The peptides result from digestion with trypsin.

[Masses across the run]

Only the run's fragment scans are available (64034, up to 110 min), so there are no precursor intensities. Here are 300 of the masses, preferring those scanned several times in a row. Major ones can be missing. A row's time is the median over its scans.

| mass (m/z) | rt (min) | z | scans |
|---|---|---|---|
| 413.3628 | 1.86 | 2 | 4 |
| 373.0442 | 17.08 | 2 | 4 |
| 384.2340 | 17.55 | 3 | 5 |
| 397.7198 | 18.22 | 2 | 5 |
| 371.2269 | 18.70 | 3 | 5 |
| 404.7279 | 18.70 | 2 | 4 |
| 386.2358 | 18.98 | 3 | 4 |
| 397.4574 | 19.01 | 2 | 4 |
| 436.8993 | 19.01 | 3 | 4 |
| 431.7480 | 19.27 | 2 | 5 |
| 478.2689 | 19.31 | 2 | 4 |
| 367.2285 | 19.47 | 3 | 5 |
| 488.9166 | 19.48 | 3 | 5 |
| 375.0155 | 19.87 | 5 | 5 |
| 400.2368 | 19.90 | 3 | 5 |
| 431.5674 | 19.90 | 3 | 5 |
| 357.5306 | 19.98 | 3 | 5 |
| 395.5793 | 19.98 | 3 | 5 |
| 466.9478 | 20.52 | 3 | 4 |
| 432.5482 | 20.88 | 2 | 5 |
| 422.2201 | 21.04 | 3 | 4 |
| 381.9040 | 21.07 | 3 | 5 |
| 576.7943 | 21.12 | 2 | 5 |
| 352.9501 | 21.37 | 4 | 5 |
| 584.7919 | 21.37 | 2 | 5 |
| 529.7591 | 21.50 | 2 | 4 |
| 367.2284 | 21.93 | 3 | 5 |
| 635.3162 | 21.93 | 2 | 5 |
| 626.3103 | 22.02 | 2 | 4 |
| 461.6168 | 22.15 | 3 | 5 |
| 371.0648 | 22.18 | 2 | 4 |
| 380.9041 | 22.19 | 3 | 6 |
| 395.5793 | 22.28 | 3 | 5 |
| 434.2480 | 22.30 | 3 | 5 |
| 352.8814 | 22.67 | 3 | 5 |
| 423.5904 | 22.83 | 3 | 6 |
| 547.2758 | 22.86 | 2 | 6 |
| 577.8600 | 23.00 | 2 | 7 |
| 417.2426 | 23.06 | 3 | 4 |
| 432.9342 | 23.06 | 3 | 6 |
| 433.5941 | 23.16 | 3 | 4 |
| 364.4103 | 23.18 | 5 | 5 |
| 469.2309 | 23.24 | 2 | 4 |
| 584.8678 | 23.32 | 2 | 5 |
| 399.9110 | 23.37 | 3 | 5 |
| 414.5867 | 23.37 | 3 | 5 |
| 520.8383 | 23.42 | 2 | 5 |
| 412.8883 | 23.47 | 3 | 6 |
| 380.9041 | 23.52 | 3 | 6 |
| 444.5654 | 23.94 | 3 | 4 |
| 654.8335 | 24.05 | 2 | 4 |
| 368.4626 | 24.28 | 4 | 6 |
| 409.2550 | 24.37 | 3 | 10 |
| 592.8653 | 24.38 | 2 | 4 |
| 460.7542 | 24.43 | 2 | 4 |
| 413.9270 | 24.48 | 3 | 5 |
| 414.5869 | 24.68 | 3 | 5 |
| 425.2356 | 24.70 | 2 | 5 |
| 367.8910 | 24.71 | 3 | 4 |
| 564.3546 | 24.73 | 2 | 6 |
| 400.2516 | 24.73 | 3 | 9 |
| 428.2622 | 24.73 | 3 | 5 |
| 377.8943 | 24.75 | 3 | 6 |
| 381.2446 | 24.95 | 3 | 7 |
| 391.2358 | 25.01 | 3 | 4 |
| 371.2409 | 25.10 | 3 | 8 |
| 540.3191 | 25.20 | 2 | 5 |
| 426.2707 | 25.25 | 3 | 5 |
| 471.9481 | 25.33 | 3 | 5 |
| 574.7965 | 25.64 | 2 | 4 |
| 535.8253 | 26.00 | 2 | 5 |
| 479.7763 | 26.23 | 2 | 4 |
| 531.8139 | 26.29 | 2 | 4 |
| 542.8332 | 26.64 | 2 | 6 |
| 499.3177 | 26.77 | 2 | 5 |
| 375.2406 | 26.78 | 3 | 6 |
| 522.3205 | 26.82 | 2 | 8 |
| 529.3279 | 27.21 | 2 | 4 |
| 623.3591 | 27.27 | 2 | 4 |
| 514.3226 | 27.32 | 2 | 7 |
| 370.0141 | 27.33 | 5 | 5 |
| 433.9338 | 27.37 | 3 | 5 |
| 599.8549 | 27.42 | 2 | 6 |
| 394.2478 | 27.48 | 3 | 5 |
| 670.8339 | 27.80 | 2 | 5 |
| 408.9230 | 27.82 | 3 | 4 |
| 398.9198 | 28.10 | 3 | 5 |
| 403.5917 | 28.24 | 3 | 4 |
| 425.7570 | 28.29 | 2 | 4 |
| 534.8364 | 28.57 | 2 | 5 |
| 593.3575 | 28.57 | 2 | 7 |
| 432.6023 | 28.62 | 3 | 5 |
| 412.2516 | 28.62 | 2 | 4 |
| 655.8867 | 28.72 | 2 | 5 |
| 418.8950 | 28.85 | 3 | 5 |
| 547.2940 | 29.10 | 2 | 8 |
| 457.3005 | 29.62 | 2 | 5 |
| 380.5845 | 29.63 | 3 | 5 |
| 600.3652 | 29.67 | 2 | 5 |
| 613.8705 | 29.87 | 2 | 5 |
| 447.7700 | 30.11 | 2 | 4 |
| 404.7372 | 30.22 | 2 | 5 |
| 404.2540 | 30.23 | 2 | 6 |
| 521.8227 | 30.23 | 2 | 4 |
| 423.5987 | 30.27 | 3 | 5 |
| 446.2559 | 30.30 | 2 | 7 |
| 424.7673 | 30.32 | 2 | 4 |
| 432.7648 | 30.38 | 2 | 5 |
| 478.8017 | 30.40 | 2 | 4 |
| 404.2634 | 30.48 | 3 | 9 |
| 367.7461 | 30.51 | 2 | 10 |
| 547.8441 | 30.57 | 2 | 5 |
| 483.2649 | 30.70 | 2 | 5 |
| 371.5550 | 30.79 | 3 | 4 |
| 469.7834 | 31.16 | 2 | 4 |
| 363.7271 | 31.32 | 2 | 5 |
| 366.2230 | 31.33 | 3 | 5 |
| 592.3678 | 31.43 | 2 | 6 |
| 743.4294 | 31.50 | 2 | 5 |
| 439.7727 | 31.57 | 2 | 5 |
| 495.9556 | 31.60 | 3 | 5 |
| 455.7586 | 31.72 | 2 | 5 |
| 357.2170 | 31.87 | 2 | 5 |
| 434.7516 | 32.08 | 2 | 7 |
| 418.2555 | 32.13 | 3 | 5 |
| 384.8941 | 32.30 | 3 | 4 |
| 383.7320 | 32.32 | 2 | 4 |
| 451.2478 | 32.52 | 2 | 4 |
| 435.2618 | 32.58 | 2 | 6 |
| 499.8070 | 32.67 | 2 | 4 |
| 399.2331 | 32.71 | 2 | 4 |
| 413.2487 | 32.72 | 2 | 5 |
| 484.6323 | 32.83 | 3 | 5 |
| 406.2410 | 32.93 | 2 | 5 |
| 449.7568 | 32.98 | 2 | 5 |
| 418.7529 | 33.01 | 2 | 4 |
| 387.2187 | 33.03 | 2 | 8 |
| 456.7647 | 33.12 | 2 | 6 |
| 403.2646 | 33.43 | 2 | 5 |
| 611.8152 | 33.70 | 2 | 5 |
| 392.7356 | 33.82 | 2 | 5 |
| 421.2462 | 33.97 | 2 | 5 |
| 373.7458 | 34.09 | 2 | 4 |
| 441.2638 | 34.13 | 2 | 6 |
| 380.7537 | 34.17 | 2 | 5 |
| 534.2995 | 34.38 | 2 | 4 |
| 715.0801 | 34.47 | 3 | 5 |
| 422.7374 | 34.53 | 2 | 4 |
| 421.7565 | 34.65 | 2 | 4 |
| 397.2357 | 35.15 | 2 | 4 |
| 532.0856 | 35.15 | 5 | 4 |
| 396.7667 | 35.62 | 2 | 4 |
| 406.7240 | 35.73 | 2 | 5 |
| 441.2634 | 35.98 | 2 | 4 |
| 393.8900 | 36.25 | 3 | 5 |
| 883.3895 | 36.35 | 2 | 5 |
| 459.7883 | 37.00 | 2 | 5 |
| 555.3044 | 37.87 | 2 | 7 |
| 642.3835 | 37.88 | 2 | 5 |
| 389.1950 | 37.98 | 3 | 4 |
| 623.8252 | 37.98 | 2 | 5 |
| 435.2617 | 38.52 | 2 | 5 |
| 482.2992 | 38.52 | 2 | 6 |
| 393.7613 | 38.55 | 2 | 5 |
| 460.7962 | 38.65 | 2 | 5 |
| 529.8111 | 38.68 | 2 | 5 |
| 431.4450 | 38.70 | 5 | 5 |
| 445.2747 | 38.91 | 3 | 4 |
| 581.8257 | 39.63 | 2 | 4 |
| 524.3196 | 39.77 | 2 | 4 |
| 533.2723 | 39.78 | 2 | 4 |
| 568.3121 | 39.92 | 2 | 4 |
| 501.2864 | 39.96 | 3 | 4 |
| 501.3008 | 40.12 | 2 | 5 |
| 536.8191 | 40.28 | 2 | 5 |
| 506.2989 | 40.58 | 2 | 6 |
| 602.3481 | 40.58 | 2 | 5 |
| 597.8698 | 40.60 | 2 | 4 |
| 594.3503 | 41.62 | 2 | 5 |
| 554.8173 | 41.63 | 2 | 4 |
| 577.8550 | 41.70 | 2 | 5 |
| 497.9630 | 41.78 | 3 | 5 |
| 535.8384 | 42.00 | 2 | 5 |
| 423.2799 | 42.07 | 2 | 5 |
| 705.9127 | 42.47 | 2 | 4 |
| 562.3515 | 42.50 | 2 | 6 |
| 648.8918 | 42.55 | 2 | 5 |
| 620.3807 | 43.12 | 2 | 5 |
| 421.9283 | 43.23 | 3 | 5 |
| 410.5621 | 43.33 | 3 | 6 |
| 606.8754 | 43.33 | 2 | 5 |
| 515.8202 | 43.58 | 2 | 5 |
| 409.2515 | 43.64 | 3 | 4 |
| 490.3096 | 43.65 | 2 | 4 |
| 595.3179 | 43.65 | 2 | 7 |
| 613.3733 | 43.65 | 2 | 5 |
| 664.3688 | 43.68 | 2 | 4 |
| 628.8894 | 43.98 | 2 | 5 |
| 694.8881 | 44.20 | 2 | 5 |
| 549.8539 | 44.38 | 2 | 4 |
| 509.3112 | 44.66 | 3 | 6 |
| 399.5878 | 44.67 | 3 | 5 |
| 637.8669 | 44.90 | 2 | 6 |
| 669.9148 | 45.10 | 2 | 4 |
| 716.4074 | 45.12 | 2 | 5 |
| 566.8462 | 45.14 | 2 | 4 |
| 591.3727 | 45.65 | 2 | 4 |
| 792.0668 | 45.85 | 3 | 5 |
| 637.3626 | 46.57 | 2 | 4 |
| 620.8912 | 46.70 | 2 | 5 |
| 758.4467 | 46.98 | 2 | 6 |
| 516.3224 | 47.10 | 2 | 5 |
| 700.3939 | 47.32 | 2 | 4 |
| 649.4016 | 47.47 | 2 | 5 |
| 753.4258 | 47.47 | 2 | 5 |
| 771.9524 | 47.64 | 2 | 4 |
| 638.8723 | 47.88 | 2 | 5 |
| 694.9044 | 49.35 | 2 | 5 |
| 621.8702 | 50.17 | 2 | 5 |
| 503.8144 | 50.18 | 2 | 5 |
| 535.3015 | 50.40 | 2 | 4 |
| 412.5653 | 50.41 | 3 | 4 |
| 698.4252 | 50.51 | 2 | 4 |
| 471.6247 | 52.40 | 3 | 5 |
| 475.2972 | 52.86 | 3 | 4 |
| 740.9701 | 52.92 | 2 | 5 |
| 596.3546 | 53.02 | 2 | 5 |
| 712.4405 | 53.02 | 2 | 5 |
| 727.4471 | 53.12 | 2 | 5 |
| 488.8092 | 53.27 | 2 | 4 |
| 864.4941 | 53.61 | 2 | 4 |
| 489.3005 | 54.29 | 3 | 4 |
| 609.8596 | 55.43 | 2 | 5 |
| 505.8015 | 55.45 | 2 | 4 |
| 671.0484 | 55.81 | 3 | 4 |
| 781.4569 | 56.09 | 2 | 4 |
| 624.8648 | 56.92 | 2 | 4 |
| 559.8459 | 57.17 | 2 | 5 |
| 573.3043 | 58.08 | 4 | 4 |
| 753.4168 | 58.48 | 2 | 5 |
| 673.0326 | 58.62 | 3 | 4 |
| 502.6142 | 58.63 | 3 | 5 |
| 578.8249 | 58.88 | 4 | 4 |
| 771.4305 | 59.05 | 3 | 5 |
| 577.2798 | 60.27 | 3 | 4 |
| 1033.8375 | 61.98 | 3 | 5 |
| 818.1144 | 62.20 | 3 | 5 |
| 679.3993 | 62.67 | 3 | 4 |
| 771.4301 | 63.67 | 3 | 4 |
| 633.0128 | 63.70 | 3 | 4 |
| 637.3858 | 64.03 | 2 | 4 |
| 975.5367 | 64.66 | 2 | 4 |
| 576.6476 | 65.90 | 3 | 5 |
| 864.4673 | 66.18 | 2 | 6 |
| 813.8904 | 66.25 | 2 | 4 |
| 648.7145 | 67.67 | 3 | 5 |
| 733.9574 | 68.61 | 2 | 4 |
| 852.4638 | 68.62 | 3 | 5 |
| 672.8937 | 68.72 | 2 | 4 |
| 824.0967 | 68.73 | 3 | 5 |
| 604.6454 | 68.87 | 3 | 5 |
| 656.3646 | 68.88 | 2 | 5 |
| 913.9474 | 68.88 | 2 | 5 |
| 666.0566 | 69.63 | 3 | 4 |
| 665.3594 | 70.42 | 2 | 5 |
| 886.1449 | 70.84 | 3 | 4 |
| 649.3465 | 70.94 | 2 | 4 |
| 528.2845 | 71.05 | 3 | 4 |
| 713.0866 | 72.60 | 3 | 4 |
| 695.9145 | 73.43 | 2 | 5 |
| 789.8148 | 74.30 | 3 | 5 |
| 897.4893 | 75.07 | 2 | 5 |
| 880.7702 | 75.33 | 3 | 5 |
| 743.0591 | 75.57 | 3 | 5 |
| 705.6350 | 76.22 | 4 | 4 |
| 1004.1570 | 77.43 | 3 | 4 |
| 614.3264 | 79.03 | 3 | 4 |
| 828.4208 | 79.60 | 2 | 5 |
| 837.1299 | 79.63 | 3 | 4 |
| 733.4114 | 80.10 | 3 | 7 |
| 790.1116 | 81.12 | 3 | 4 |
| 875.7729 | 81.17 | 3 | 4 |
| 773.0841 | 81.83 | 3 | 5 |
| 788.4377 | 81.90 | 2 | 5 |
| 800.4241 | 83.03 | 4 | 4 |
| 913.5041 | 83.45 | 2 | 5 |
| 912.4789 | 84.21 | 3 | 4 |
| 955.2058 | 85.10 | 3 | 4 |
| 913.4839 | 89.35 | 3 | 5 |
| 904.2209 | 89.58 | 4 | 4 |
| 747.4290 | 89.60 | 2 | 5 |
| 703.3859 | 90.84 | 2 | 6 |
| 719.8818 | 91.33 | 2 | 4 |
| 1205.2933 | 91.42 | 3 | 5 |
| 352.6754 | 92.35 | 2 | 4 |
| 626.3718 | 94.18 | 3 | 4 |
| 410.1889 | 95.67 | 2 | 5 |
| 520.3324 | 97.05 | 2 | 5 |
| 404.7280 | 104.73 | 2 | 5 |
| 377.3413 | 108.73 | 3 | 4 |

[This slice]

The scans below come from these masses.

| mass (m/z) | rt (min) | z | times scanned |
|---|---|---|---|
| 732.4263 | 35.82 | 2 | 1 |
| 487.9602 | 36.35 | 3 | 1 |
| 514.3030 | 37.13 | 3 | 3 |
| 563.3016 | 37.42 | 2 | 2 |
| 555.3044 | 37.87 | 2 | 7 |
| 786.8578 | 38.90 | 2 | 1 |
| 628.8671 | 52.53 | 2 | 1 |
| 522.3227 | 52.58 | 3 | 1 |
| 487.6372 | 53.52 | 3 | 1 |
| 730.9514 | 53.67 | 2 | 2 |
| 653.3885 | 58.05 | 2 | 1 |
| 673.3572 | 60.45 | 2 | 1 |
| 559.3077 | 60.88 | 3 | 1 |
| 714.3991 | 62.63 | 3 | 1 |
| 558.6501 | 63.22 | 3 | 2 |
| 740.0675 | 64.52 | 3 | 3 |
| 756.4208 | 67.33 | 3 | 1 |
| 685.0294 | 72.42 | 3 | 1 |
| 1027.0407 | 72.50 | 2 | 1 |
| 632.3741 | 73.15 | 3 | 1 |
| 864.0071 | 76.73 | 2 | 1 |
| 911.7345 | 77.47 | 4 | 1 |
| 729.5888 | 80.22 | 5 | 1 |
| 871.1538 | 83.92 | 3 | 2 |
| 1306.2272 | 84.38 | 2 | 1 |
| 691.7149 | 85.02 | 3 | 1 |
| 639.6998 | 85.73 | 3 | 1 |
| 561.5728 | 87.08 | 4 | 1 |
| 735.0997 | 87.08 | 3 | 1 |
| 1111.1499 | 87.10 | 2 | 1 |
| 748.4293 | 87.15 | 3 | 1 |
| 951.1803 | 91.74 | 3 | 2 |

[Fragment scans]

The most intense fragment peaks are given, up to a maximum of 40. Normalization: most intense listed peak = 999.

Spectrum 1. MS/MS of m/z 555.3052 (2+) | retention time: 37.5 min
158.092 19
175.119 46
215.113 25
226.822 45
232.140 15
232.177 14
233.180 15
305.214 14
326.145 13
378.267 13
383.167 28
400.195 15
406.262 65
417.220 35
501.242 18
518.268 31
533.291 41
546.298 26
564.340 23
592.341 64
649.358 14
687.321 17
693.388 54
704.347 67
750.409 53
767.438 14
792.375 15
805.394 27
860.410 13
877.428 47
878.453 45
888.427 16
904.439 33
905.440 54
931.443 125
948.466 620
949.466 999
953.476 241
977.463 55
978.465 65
Sequence: (tmtpro)-TWTGQGR, probability 0.99
Ion assignments:
158.092: y1-NH3
175.119: y1
215.113: y2-NH3
232.140: y2
305.214: tag ion
378.267: a1
400.195: y4-NH3
406.262: b1
417.220: y4
501.242: y5-NH3
518.268: y5
546.298: parent-H2O^2
592.341: b2
687.321: y6-NH3
693.388: b3
704.347: y6
750.409: b4

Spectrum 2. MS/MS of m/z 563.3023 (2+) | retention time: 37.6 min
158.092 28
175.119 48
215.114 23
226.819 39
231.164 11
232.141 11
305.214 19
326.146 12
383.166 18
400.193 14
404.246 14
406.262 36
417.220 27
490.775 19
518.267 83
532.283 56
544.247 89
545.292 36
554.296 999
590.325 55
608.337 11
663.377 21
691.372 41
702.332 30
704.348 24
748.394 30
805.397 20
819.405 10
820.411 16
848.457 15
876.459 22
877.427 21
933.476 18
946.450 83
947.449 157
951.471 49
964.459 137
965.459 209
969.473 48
Against scan 1, the neutral mass is about 15.99 Da heavier. Shared peaks include scan 1's b1, y1, y2, y4 and y5. Shifted by that mass: scan 1's b2 to 608.337.
Sequence: (tmtpro)-TW(ox)TGQGR, probability 0.75
Ion assignments:
158.092: y1-NH3
175.119: y1
215.114: y2-NH3
232.141: y2
305.214: tag ion
400.193: y4-NH3
406.262: b1
417.220: y4
518.267: y5
554.296: parent-H2O^2
590.325: b2-H2O
608.337: b2
691.372: b3-H2O
702.332: y6-H2O
748.394: b4-H2O
876.459: b5-H2O
933.476: b6-H2O

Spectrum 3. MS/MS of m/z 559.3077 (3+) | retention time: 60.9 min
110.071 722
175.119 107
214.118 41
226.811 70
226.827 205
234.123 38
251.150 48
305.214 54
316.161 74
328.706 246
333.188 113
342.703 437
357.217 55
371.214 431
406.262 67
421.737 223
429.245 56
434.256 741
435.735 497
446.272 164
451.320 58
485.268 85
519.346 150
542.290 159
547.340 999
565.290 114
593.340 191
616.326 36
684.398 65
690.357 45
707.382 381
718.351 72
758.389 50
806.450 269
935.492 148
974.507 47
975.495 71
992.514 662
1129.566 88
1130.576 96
Sequence: (tmtpro)-ELHGEVNFLGTR, probability 0.99
Ion assignments:
110.071: Imm-H
175.119: y1
214.118: int(VN)
251.150: int(LH)
305.214: tag ion
316.161: y3-NH3
333.188: y3
342.703: b3^2
371.214: b4^2
406.262: a1
429.245: y4-NH3
434.256: b1
435.735: b5^2
446.272: y4
485.268: b6^2
519.346: a2
542.290: b7^2
547.340: b2
565.290: y10^2
593.340: y5
684.398: b3
690.357: y6-NH3
707.382: y6
806.450: y7
935.492: y8
974.507: y9-H2O
975.495: y9-NH3
992.514: y9
1129.566: y10
1130.576: y10 iso1

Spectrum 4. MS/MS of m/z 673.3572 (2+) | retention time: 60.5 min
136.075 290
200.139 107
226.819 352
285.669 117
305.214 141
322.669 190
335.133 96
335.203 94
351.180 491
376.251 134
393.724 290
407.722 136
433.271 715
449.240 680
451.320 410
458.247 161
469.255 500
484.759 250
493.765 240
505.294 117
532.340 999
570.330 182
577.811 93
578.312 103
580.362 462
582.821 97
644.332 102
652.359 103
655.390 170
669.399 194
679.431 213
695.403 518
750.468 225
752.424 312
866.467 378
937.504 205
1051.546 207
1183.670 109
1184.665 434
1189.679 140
Sequence: (tmtpro)-QVYGNANLY, probability 0.99
Ion assignments:
136.075: Imm-Y
305.214: tag ion
335.133: int(YGN)
433.271: b1
532.340: b2
695.403: b3
752.424: b4
866.467: b5
937.504: b6
1051.546: b7

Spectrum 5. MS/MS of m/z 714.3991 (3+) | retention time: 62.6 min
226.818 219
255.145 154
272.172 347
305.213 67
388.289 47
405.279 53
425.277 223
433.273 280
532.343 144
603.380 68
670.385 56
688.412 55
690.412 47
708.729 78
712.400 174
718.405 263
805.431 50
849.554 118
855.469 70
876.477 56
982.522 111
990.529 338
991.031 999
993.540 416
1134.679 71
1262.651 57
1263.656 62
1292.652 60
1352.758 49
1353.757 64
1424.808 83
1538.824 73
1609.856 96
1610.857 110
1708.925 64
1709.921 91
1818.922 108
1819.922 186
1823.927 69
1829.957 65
Sequence: (tmtpro)-QVADASMGLDK(tmtpro)IER, probability 0.99
Ion assignments:
305.213: tag ion
405.279: a1
425.277: y4^2
433.273: b1
532.343: b2
603.380: b3
690.412: a4
708.729: parent-NH3^3
712.400: y10^2
718.405: b4
805.431: y12^2
849.554: y4
876.477: b6
1134.679: y7
1292.652: b10
1352.758: y9
1353.757: y9 iso1
1538.824: y11
1609.856: y12
1610.857: y12 iso1
1708.925: y13
1709.921: y13 iso1

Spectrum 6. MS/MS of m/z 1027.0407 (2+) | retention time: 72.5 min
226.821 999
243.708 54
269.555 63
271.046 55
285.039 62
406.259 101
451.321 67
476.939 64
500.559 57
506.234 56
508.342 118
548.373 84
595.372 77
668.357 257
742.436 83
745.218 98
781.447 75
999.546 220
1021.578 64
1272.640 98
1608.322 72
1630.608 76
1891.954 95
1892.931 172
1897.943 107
Sequence: (tmtpro)-TFDISADGAEFSGK(tmtpro), probability 0.99
Ion assignments:
406.259: b1
451.321: y1
508.342: y2
595.372: y3
668.357: b3
742.436: y4
781.447: b4
999.546: y7
1272.640: y10

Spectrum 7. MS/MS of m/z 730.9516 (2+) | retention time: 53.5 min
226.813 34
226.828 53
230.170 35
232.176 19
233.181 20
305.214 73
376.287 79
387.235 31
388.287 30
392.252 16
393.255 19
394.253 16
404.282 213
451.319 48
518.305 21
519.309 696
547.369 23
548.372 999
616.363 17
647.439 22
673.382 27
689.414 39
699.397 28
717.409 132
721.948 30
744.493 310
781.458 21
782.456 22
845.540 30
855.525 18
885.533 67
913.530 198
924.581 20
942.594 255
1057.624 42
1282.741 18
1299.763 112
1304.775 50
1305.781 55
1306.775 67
Sequence: (tmtpro)-VDPTPVPK(tmtpro), probability 0.99
Ion assignments:
305.214: tag ion
376.287: a1
404.282: b1
451.319: y1
519.309: b2
548.372: y2
616.363: b3
647.439: y3
689.414: a4
699.397: b4-H2O
717.409: b4
721.948: parent-H2O^2
744.493: y4
845.540: y5
885.533: a6
913.530: b6
924.581: y6-H2O
942.594: y6
1057.624: y7

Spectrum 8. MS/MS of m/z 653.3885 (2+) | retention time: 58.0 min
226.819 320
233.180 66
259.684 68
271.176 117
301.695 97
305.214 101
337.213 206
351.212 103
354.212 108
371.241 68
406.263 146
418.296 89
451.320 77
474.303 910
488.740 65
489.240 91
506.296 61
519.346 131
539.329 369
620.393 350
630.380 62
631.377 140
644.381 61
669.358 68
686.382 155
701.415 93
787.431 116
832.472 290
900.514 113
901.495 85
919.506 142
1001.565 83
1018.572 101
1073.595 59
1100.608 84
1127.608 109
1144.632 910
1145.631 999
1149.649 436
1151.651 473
Sequence: (tmtpro)-TITPDSVIR, probability 0.99
Ion assignments:
271.176: y2-NH3
305.214: tag ion
406.263: b1
474.303: y4
519.346: b2
620.393: b3
644.381: parent-H2O^2
669.358: y6-NH3
686.382: y6
787.431: y7
832.472: b5
900.514: y8
901.495: b6-H2O
919.506: b6
1018.572: b7

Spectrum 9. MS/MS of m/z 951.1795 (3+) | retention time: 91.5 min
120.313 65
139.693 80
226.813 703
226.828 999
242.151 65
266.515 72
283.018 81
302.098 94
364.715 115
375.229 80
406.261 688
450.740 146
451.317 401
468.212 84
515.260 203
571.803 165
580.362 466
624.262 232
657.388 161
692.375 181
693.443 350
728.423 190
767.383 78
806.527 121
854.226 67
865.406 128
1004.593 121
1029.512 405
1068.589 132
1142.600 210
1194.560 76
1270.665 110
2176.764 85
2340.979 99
Sequence: (tmtpro)-TPPGAGDEIQLTDAIDM(ox)LIEK(tmtpro), probability 0.99
Ion assignments:
242.151: int(IQ)
302.098: int(GDE)
406.261: b1
451.317: y1
580.362: y2
657.388: b4
693.443: y3
728.423: b5
806.527: y4
1004.593: y6-CH4SO
1029.512: b8
1068.589: y6
1142.600: b9
1270.665: b10

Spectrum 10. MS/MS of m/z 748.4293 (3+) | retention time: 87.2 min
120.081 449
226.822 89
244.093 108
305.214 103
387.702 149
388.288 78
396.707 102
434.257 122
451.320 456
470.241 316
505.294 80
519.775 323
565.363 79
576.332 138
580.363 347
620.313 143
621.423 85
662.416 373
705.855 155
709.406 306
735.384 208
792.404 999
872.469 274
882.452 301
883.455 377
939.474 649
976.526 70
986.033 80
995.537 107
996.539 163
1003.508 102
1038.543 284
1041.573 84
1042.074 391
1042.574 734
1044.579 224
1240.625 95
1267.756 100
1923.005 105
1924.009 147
Sequence: (tmtpro)-EGEATLAPSLDLVGK(tmtpro)I, carrying a sodium ion in place of a proton (+21.982 Da) at an undetermined site, probability 0.40
Ion assignments:
305.214: tag ion
434.257: b1
620.313: b3
621.423: y3
792.404: b5
976.526: b7
1267.756: y9

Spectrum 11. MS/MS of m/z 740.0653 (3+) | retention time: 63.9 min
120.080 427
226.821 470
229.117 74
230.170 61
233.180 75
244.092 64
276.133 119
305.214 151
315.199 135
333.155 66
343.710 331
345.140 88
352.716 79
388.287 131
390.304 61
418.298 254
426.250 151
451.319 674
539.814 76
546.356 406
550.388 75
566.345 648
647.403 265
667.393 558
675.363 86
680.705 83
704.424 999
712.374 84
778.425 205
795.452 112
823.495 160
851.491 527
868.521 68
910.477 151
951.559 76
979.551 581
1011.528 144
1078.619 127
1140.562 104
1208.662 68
Sequence: (tmtpro)-LQTGFQVETDQTDK(tmtpro), probability 0.99
Ion assignments:
120.080: Imm-F
229.117: int(VE)
244.092: int(DQ)
276.133: int(FQ)
305.214: tag ion
333.155: int(GFQ)
345.140: int(TDQ)
390.304: a1
418.298: b1
451.319: y1
546.356: b2
566.345: y2
647.403: b3
667.393: y3
704.424: b4
778.425: y4-NH3
795.452: y4
823.495: a5
851.491: b5
910.477: y5
951.559: a6
979.551: b6
1011.528: y6
1078.619: b7
1140.562: y7

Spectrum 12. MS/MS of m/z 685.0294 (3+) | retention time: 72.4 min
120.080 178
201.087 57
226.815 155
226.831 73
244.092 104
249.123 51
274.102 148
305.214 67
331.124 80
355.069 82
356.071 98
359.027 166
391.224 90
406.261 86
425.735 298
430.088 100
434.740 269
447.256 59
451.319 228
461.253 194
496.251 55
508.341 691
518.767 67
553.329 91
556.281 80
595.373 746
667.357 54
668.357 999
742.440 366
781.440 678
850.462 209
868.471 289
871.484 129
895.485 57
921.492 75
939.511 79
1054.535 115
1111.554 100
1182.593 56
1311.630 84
Same neutral mass as scan 6, in a different charge state and at about the same time. Recurring here: that scan's b1, b3, b4, y1, y2, y3 and y4.
Sequence: (tmtpro)-TFDISADGAEFSGK(tmtpro), probability 0.99
Ion assignments:
120.080: Imm-F
201.087: int(AE)
244.092: int(ADG)
274.102: int(SAD)
305.214: tag ion
331.124: int(SADG)
406.261: b1
451.319: y1
508.341: y2
553.329: b2
595.373: y3
668.357: b3
742.440: y4
781.440: b4
850.462: b5-H2O
868.471: b5
871.484: y5
921.492: b6-H2O
939.511: b6
1054.535: b7
1111.554: b8
1182.593: b9
1311.630: b10

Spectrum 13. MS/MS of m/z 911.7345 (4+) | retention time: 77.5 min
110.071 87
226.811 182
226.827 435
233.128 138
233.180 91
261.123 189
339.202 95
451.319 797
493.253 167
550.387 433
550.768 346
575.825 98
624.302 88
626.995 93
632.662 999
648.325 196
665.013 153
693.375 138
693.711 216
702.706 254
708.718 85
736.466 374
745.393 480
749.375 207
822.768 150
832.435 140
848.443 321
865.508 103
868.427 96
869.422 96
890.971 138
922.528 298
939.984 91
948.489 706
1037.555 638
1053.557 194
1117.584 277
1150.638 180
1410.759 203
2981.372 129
Sequence: (tmtpro)-NNDTVHDFTK(tmtpro)DPIQPYIDGEWVK(tmtpro), probability 0.99
Ion assignments:
110.071: Imm-H
233.128: int(PY-CO)
261.123: int(PY)
339.202: int(PIQ)
451.319: y1
493.253: b6^2
550.387: y2
550.768: b7^2
575.825: y7^2
624.302: b8^2
632.662: b11^3
648.325: b3
665.013: b12^3
702.706: b13^3
736.466: y3
745.393: b14^3
749.375: b4
848.443: b5
865.508: y4
890.971: b10^2
922.528: y5
939.984: b11-NH3^2
948.489: b11^2
1037.555: y6
1053.557: b13^2
1117.584: b14^2
1150.638: y7
1410.759: y9

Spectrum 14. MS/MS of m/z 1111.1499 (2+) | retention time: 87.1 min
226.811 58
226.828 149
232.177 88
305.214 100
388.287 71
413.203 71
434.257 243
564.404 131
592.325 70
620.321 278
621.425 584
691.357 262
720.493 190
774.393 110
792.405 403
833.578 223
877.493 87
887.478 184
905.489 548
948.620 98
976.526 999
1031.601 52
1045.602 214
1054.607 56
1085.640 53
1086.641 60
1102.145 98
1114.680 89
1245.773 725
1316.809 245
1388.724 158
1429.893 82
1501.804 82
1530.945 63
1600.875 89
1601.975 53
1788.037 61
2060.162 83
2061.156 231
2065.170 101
Sequence: (tmtpro)-EGEATLAPSLDLVGK(tmtpro)I, probability 0.99
Ion assignments:
305.214: tag ion
413.203: int(PSLD)
434.257: b1
564.404: y2
592.325: a3
620.321: b3
621.425: y3
691.357: b4
720.493: y4
774.393: b5-H2O
792.405: b5
833.578: y5
877.493: a6
887.478: b6-H2O
905.489: b6
976.526: b7
1045.602: b15^2
1102.145: parent-H2O^2
1245.773: y9
1316.809: y10
1388.724: b11
1429.893: y11
1501.804: b12
1530.945: y12
1600.875: b13
1601.975: y13
1788.037: y15

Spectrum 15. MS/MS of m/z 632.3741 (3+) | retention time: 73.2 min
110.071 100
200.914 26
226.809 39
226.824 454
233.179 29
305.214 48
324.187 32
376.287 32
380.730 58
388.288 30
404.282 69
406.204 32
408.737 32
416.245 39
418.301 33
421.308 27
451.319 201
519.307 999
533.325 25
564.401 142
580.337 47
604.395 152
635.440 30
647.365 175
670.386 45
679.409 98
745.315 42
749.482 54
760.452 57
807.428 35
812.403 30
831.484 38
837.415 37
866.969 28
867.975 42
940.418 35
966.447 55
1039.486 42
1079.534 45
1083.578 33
Sequence: (tmtpro)-VN(deam)QLASEVNALK(tmtpro), probability 0.98
Ion assignments:
305.214: tag ion
376.287: a1
404.282: b1
451.319: y1
519.307: b2
564.401: y2
635.440: y3
647.365: b3
749.482: y4
760.452: b4
831.484: b5

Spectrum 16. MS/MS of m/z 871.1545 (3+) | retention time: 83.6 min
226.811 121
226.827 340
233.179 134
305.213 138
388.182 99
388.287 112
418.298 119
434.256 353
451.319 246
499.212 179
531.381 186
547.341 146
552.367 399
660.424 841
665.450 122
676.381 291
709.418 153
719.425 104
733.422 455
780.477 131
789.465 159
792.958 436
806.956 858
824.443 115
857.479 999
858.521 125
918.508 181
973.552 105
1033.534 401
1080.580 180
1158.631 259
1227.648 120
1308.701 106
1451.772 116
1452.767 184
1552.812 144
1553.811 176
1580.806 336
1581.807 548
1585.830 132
Sequence: (tmtpro)-LIEPTDGQIIFDGQDITK(tmtpro), probability 0.99
Ion assignments:
305.213: tag ion
418.298: b1
451.319: y1
499.212: int(PTDGQ)
531.381: b2
552.367: y2
660.424: b3
665.450: y3
780.477: y4
858.521: b5
973.552: b6
1080.580: y7
1158.631: b8
1227.648: y8

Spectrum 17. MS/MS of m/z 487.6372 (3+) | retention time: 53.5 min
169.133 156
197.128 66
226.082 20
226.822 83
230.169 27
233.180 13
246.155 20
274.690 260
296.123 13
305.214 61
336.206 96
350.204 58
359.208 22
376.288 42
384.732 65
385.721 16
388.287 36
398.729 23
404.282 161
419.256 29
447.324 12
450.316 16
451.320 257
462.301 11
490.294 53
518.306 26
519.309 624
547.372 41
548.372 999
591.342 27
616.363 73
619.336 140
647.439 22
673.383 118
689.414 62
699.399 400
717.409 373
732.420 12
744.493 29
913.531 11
Same neutral mass as scan 7, at another charge and at about the same time. The peaks in common include that scan's b2, b3, b4, b6, y1, y2, y3 and y4.
Sequence: (tmtpro)-VDPTPVPK(tmtpro), probability 0.99
Ion assignments:
169.133: int(PV-CO)
197.128: int(PV)
274.690: y2^2
305.214: tag ion
376.288: a1
404.282: b1
451.320: y1
519.309: b2
548.372: y2
616.363: b3
647.439: y3
689.414: a4
699.399: b4-H2O
717.409: b4
744.493: y4
913.531: b6

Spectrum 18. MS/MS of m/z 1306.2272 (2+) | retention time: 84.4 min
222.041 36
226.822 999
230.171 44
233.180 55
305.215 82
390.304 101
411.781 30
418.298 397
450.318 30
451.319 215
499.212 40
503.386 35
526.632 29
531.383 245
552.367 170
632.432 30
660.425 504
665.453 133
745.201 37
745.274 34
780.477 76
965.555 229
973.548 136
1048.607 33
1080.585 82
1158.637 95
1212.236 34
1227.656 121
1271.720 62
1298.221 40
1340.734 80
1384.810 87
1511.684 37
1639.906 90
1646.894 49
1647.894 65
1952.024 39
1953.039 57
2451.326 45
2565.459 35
The same neutral mass as scan 16, at another charge. The peaks in common include scan 16's b6, b8, y1, y2, y3, y4, y7 and y8.
Sequence: (tmtpro)-LIEPTDGQIIFDGQDITK(tmtpro), probability 0.99
Ion assignments:
305.215: tag ion
390.304: a1
418.298: b1
451.319: y1
499.212: int(PTDGQ)
503.386: a2
531.383: b2
552.367: y2
632.432: a3
660.425: b3
665.453: y3
780.477: y4
965.555: y6
973.548: b6
1080.585: y7
1158.637: b8
1227.656: y8
1271.720: b9
1340.734: y9
1384.810: b10
1646.894: b12
1647.894: b12 iso1
1952.024: y15
1953.039: y15 iso1

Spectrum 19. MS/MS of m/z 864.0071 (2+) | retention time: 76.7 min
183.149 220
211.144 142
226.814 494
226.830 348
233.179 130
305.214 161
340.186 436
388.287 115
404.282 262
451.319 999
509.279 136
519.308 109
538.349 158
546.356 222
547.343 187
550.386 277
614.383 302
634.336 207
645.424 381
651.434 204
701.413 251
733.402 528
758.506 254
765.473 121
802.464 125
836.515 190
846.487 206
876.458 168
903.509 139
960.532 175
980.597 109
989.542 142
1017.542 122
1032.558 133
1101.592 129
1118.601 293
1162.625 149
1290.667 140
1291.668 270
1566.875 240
Sequence: (tmtpro)-VDDIELSLSK(tmtpro), probability 0.99
Ion assignments:
305.214: tag ion
404.282: b1
451.319: y1
519.308: b2
538.349: y2
547.343: y7^2
634.336: b3
651.434: y3
876.458: b5
980.597: y6
989.542: b6

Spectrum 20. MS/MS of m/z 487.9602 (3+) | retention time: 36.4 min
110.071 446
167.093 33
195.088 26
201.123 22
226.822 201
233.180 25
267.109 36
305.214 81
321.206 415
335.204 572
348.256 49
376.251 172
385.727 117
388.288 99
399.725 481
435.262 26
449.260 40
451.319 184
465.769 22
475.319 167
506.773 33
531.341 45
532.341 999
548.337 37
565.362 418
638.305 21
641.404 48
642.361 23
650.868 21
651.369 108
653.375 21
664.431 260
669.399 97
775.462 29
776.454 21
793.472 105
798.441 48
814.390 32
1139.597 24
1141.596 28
Sequence: (tmtpro)-AVGHEVNK(tmtpro), probability 0.99
Ion assignments:
110.071: Imm-H
167.093: int(GH-CO)
195.088: int(GH)
267.109: int(HE)
305.214: tag ion
335.204: b4^2
348.256: a1
376.251: b1
399.725: b5^2
449.260: b6^2
451.319: y1
465.769: y5^2
475.319: b2
532.341: b3
548.337: y2-NH3
565.362: y2
641.404: a4
664.431: y3
669.399: b4
775.462: y4-H2O
776.454: y4-NH3
793.472: y4
798.441: b5

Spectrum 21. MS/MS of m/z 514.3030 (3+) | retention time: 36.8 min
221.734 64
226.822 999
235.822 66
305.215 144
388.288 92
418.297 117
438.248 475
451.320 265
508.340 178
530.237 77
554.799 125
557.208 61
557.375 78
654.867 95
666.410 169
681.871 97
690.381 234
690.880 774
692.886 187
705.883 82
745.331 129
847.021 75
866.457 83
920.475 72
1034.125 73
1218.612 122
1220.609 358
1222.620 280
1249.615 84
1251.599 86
Sequence: none found

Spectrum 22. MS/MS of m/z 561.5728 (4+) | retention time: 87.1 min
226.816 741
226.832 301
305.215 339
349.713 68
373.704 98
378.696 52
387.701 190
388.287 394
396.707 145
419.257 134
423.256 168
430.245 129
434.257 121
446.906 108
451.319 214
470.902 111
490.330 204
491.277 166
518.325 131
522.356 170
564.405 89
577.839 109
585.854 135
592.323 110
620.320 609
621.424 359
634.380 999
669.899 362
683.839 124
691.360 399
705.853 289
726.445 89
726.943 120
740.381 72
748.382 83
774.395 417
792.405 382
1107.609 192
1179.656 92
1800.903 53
Against scan 14, this peptide measures about 21.98 Da heavier. The peaks in common include that scan's b1, b3, b4, b5, y2 and y3.
Sequence: (tmtpro)-EGEATLAPSLDLVGK(tmtpro)I plus a sodium ion in place of a proton (+21.982 Da), site not determined, probability 0.90
Ion assignments:
305.215: tag ion
434.257: b1
490.330: int(GK(tmtpro))
491.277: b2
564.405: y2
585.854: y8^2
592.323: a3
620.320: b3
621.424: y3
634.380: y9^2
669.899: y10^2
691.360: b4
726.445: y11^2
726.943: y11^2 iso1
774.395: b5-H2O
792.405: b5

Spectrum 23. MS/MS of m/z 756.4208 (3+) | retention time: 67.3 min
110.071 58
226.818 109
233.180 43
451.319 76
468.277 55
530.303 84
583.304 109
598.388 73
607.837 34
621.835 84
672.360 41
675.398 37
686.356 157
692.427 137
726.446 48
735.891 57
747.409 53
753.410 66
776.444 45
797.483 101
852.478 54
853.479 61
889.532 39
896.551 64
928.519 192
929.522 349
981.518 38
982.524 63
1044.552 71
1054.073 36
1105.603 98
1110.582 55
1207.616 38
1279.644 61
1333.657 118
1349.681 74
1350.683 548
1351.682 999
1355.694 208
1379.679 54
Sequence: (tmtpro)-LAGETLSEHEVAQFK(tmtpro), probability 0.99
Ion assignments:
110.071: Imm-H
451.319: y1
598.388: y2
621.835: b9^2
675.398: b4
686.356: b10^2
726.446: y3
735.891: b11^2
776.444: b5
797.483: y4
889.532: b6
896.551: y5
1105.603: b8
Likely also present: (tmtpro)-YDGLVEQLGGR, 2+, precursor 755.91. Ions: y5 530.303, b2 583.304, b4 753.410, b5 852.478, y9 928.519, b6 981.518

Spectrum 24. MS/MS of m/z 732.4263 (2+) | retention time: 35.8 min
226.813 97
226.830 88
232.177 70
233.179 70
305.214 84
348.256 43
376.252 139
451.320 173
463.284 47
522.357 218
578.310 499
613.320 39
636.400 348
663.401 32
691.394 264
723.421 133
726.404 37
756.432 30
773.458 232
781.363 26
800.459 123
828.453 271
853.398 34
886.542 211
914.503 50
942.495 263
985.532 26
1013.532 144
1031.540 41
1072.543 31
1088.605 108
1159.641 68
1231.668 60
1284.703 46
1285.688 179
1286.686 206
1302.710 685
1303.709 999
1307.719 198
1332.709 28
Sequence: (tmtpro)-ASDLHNAK(tmtpro), probability 0.99
Ion assignments:
305.214: tag ion
348.256: a1
376.252: b1
451.320: y1
463.284: b2
522.357: y2
578.310: b3
636.400: y3
663.401: a4
691.394: b4
723.421: parent-H2O^2
756.432: y4-NH3
773.458: y4
800.459: a5
828.453: b5
886.542: y5
914.503: a6
942.495: b6
985.532: a7
1013.532: b7
1088.605: y7

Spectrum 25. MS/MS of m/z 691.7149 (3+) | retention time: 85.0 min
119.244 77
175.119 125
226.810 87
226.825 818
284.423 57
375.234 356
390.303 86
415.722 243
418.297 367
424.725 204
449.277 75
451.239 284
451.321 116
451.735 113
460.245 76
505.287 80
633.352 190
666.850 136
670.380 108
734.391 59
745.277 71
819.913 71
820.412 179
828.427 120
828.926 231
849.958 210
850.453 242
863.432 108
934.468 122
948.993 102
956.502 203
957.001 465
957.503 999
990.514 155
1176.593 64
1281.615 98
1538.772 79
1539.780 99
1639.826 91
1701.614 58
Sequence: (tmtpro)-LPPEREIAEMLDVTR, probability 0.99
Ion assignments:
175.119: y1
375.234: y3
390.303: a1
418.297: b1
449.277: b5^2
505.287: b6-NH3^2
666.850: y11^2
670.380: b9^2
734.391: y6
819.913: y14-NH3^2
828.427: y14^2
828.926: y14^2 iso1
849.958: b12^2
850.453: b12^2 iso1
863.432: y7
934.468: y8
1176.593: y10

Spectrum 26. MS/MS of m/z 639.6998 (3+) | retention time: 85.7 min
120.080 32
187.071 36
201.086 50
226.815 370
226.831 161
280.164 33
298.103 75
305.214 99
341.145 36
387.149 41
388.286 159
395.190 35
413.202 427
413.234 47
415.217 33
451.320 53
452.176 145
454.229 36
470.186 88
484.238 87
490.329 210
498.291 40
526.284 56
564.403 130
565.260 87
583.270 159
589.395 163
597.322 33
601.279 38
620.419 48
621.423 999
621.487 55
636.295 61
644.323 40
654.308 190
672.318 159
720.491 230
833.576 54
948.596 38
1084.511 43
Compared with scan 14, this peptide measures about 304.21 Da lighter. Shared peaks include that scan's y2, y3, y4 and y5. Moved by the same mass: scan 14's b4 to 387.149, b6 to 601.279, b7 to 672.318, b11 to 1084.511.
Sequence: EGEATLAPSLDLVGK(tmtpro)I, probability 0.99
Ion assignments:
187.071: b2
201.086: int(EA)
298.103: b3-H2O
305.214: tag ion
387.149: b4
413.202: int(PSLD)
415.217: int(EATL)
470.186: b5-H2O
490.329: int(GK(tmtpro))
526.284: int(PSLDL)
564.403: y2
583.270: b6-H2O
589.395: int(VGK(tmtpro))
601.279: b6
621.423: y3
644.323: a7
654.308: b7-H2O
672.318: b7
720.491: y4
833.576: y5
948.596: y6
1084.511: b11

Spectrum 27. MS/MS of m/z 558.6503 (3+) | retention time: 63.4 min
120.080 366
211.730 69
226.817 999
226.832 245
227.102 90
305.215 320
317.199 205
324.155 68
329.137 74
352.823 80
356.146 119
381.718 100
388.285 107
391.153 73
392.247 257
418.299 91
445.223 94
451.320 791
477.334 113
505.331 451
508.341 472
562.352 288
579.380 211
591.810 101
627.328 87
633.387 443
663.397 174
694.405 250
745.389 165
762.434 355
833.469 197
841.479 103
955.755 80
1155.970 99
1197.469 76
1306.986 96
Sequence: (tmtpro)-SIQEAFDQK(tmtpro), probability 0.99
Ion assignments:
120.080: Imm-F
305.215: tag ion
392.247: b1
451.320: y1
477.334: a2
505.331: b2
562.352: y2-NH3
579.380: y2
633.387: b3
694.405: y3
762.434: b4
833.469: b5
841.479: y4

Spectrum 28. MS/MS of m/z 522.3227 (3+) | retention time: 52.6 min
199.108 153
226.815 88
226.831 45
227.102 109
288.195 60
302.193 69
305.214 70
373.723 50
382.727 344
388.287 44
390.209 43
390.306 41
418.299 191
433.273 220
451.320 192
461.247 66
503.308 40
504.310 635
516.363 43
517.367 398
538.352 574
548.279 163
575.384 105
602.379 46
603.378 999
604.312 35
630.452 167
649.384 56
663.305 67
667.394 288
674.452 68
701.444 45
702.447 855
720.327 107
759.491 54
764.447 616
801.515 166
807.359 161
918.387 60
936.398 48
Sequence: (tmtpro)-QAVVVPESK(tmtpro), probability 0.99
Ion assignments:
199.108: int(PE-CO)
227.102: int(PE)
305.214: tag ion
373.723: y4-H2O^2
382.727: y4^2
433.273: b1
451.320: y1
504.310: b2
538.352: y2
575.384: a3
603.378: b3
649.384: y3-H2O
667.394: y3
674.452: a4
702.447: b4
764.447: y4
801.515: b5
Likely also present: (tmtpro)-LVIESGDSAQSR, 3+, precursor 522.62. Ions: y3 390.209, y4 461.247, b2 517.367, y5 548.279, b3 630.452, y6 663.305, y7 720.327, b4 759.491, y8 807.359, y9 936.398

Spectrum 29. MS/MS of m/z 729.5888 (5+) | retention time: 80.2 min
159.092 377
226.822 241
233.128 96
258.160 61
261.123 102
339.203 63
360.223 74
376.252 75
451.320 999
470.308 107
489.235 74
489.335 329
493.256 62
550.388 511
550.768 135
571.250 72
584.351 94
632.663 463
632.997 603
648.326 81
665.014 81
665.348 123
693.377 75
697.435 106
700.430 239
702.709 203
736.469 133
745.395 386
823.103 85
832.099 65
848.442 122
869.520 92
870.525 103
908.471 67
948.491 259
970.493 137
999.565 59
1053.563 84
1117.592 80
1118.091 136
The same neutral mass as scan 13, at another charge, but 3 min later. Recurring here: scan 13's b12^3, b13^2, b13^3, b14^2, b14^3, y1, y2 and y3.
Sequence: (tmtpro)-NNDTVHDFTK(tmtpro)DPIQPYIDGEWVK(tmtpro), probability 0.99
Ion assignments:
159.092: Imm-W
233.128: int(PY-CO)
261.123: int(PY)
339.203: int(PIQ)
360.223: y3-NH3^2
451.320: y1
489.235: int(PYID)
493.256: b6^2
550.388: y2
550.768: b7^2
632.663: b11^3
632.997: b11^3 iso1
648.326: b3
665.014: b12^3
665.348: b12^3 iso1
702.709: b13^3
736.469: y3
745.395: b14^3
832.099: b16^3
848.442: b5
948.491: b11^2
1053.563: b13^2
1117.592: b14^2
1118.091: b14^2 iso1

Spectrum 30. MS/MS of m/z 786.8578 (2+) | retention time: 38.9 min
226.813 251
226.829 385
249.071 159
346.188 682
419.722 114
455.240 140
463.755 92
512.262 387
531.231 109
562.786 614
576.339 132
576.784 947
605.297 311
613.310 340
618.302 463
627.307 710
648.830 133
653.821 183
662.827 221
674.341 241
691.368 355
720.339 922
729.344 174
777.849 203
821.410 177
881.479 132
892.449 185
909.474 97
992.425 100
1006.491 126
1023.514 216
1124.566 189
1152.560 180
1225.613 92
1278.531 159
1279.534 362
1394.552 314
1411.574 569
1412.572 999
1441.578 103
Sequence: (tmtpro)-RDDFANETADD, probability 0.99
Ion assignments:
249.071: y2
455.240: b5^2
512.262: b6^2
576.339: b2
576.784: b7^2
618.302: b8-H2O^2
627.307: b8^2
653.821: b9-H2O^2
662.827: b9^2
674.341: b3-NH3
691.368: b3
720.339: b10^2
777.849: parent-H2O^2
821.410: b4-NH3
881.479: a5
892.449: b5-NH3
909.474: b5
1006.491: b6-NH3
1023.514: b6
1124.566: a7
1152.560: b7

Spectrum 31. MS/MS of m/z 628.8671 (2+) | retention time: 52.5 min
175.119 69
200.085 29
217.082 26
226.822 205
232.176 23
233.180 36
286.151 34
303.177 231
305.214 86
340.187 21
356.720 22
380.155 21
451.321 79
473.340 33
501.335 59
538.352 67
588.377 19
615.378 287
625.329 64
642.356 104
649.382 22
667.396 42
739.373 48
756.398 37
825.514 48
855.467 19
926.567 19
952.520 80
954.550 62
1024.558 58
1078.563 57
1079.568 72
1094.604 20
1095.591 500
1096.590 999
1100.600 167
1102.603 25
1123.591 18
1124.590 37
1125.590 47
Sequence: (tmtpro)-PVNPLEQR, probability 0.99
Ion assignments:
175.119: y1
286.151: y2-NH3
303.177: y2
305.214: tag ion
340.187: int(PLE)
473.340: a2
501.335: b2
615.378: b3
625.329: y5-NH3
642.356: y5
739.373: y6-NH3
756.398: y6
825.514: b5
855.467: y7
926.567: a6
954.550: b6

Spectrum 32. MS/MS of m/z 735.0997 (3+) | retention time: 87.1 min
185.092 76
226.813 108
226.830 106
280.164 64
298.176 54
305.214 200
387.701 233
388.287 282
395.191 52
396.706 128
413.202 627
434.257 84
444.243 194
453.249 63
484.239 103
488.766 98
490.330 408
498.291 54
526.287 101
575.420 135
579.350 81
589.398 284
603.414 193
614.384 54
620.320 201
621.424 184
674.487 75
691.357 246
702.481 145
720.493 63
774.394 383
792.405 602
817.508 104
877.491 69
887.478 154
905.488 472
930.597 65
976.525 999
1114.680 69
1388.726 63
Compared with scan 14, the neutral mass is about 18.01 Da lighter. Recurring here: scan 14's b1, b3, b4, b5, b6, b7, y3 and y4.
Sequence: (tmtpro)-EGEATLAPSLD(-h2o)LVGK(tmtpro)I, probability 0.60 / (tmtpro)-EGEATLAPS(-h2o)LDLVGK(tmtpro)I, probability 0.15
Ion assignments (first sequence):
185.092: int(PS)
280.164: int(PSL-H2O)
298.176: int(PSL)
305.214: tag ion
395.191: int(PSLD(-h2o))
434.257: b1
490.330: int(GK(tmtpro))
589.398: int(VGK(tmtpro))
603.414: y3-H2O
614.384: y9^2
620.320: b3
621.424: y3
691.357: b4
702.481: y4-H2O
720.493: y4
774.394: b5-H2O
792.405: b5
877.491: a6
887.478: b6-H2O
905.488: b6
930.597: y6
976.525: b7

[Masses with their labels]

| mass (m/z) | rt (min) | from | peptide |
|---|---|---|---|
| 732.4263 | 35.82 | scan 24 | (tmtpro)-ASDLHNAK(tmtpro) |
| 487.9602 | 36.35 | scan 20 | (tmtpro)-AVGHEVNK(tmtpro) |
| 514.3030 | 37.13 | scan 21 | not assigned |
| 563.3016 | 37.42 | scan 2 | (tmtpro)-TW(ox)TGQGR (uncertain) |
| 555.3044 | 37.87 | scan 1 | (tmtpro)-TWTGQGR |
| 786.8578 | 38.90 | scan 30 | (tmtpro)-RDDFANETADD |
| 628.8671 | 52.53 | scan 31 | (tmtpro)-PVNPLEQR |
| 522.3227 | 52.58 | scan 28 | (tmtpro)-QAVVVPESK(tmtpro) |
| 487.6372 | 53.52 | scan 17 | (tmtpro)-VDPTPVPK(tmtpro) |
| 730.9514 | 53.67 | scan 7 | (tmtpro)-VDPTPVPK(tmtpro) |
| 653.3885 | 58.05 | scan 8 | (tmtpro)-TITPDSVIR |
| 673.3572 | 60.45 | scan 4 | (tmtpro)-QVYGNANLY |
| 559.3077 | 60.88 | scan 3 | (tmtpro)-ELHGEVNFLGTR |
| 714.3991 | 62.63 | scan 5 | (tmtpro)-QVADASMGLDK(tmtpro)IER |
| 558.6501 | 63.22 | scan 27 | (tmtpro)-SIQEAFDQK(tmtpro) |
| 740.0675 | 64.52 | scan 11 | (tmtpro)-LQTGFQVETDQTDK(tmtpro) |
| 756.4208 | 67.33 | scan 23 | (tmtpro)-LAGETLSEHEVAQFK(tmtpro) |
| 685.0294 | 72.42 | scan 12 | (tmtpro)-TFDISADGAEFSGK(tmtpro) |
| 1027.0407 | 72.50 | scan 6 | (tmtpro)-TFDISADGAEFSGK(tmtpro) |
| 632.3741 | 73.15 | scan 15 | (tmtpro)-VN(deam)QLASEVNALK(tmtpro) |
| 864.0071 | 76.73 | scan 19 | (tmtpro)-VDDIELSLSK(tmtpro) |
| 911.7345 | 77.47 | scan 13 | (tmtpro)-NNDTVHDFTK(tmtpro)DPIQPYIDGEWVK(tmtpro) |
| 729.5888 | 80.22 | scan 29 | (tmtpro)-NNDTVHDFTK(tmtpro)DPIQPYIDGEWVK(tmtpro) |
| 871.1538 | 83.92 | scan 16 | (tmtpro)-LIEPTDGQIIFDGQDITK(tmtpro) |
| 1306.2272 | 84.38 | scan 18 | (tmtpro)-LIEPTDGQIIFDGQDITK(tmtpro) |
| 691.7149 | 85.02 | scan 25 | (tmtpro)-LPPEREIAEMLDVTR |
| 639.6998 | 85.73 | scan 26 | EGEATLAPSLDLVGK(tmtpro)I |
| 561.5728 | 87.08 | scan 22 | (tmtpro)-EGEATLAPSLDLVGK(tmtpro)I and a sodium ion in place of a proton (+21.982 Da), position not fixed by the fragments |
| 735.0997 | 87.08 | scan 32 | (tmtpro)-EGEATLAPSLD(-h2o)LVGK(tmtpro)I (uncertain) |
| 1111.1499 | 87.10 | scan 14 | (tmtpro)-EGEATLAPSLDLVGK(tmtpro)I |
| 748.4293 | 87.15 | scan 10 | (tmtpro)-EGEATLAPSLDLVGK(tmtpro)I with a sodium ion in place of a proton (+21.982 Da) (unlocalised) (only a guess) |
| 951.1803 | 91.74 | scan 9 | (tmtpro)-TPPGAGDEIQLTDAIDM(ox)LIEK(tmtpro) |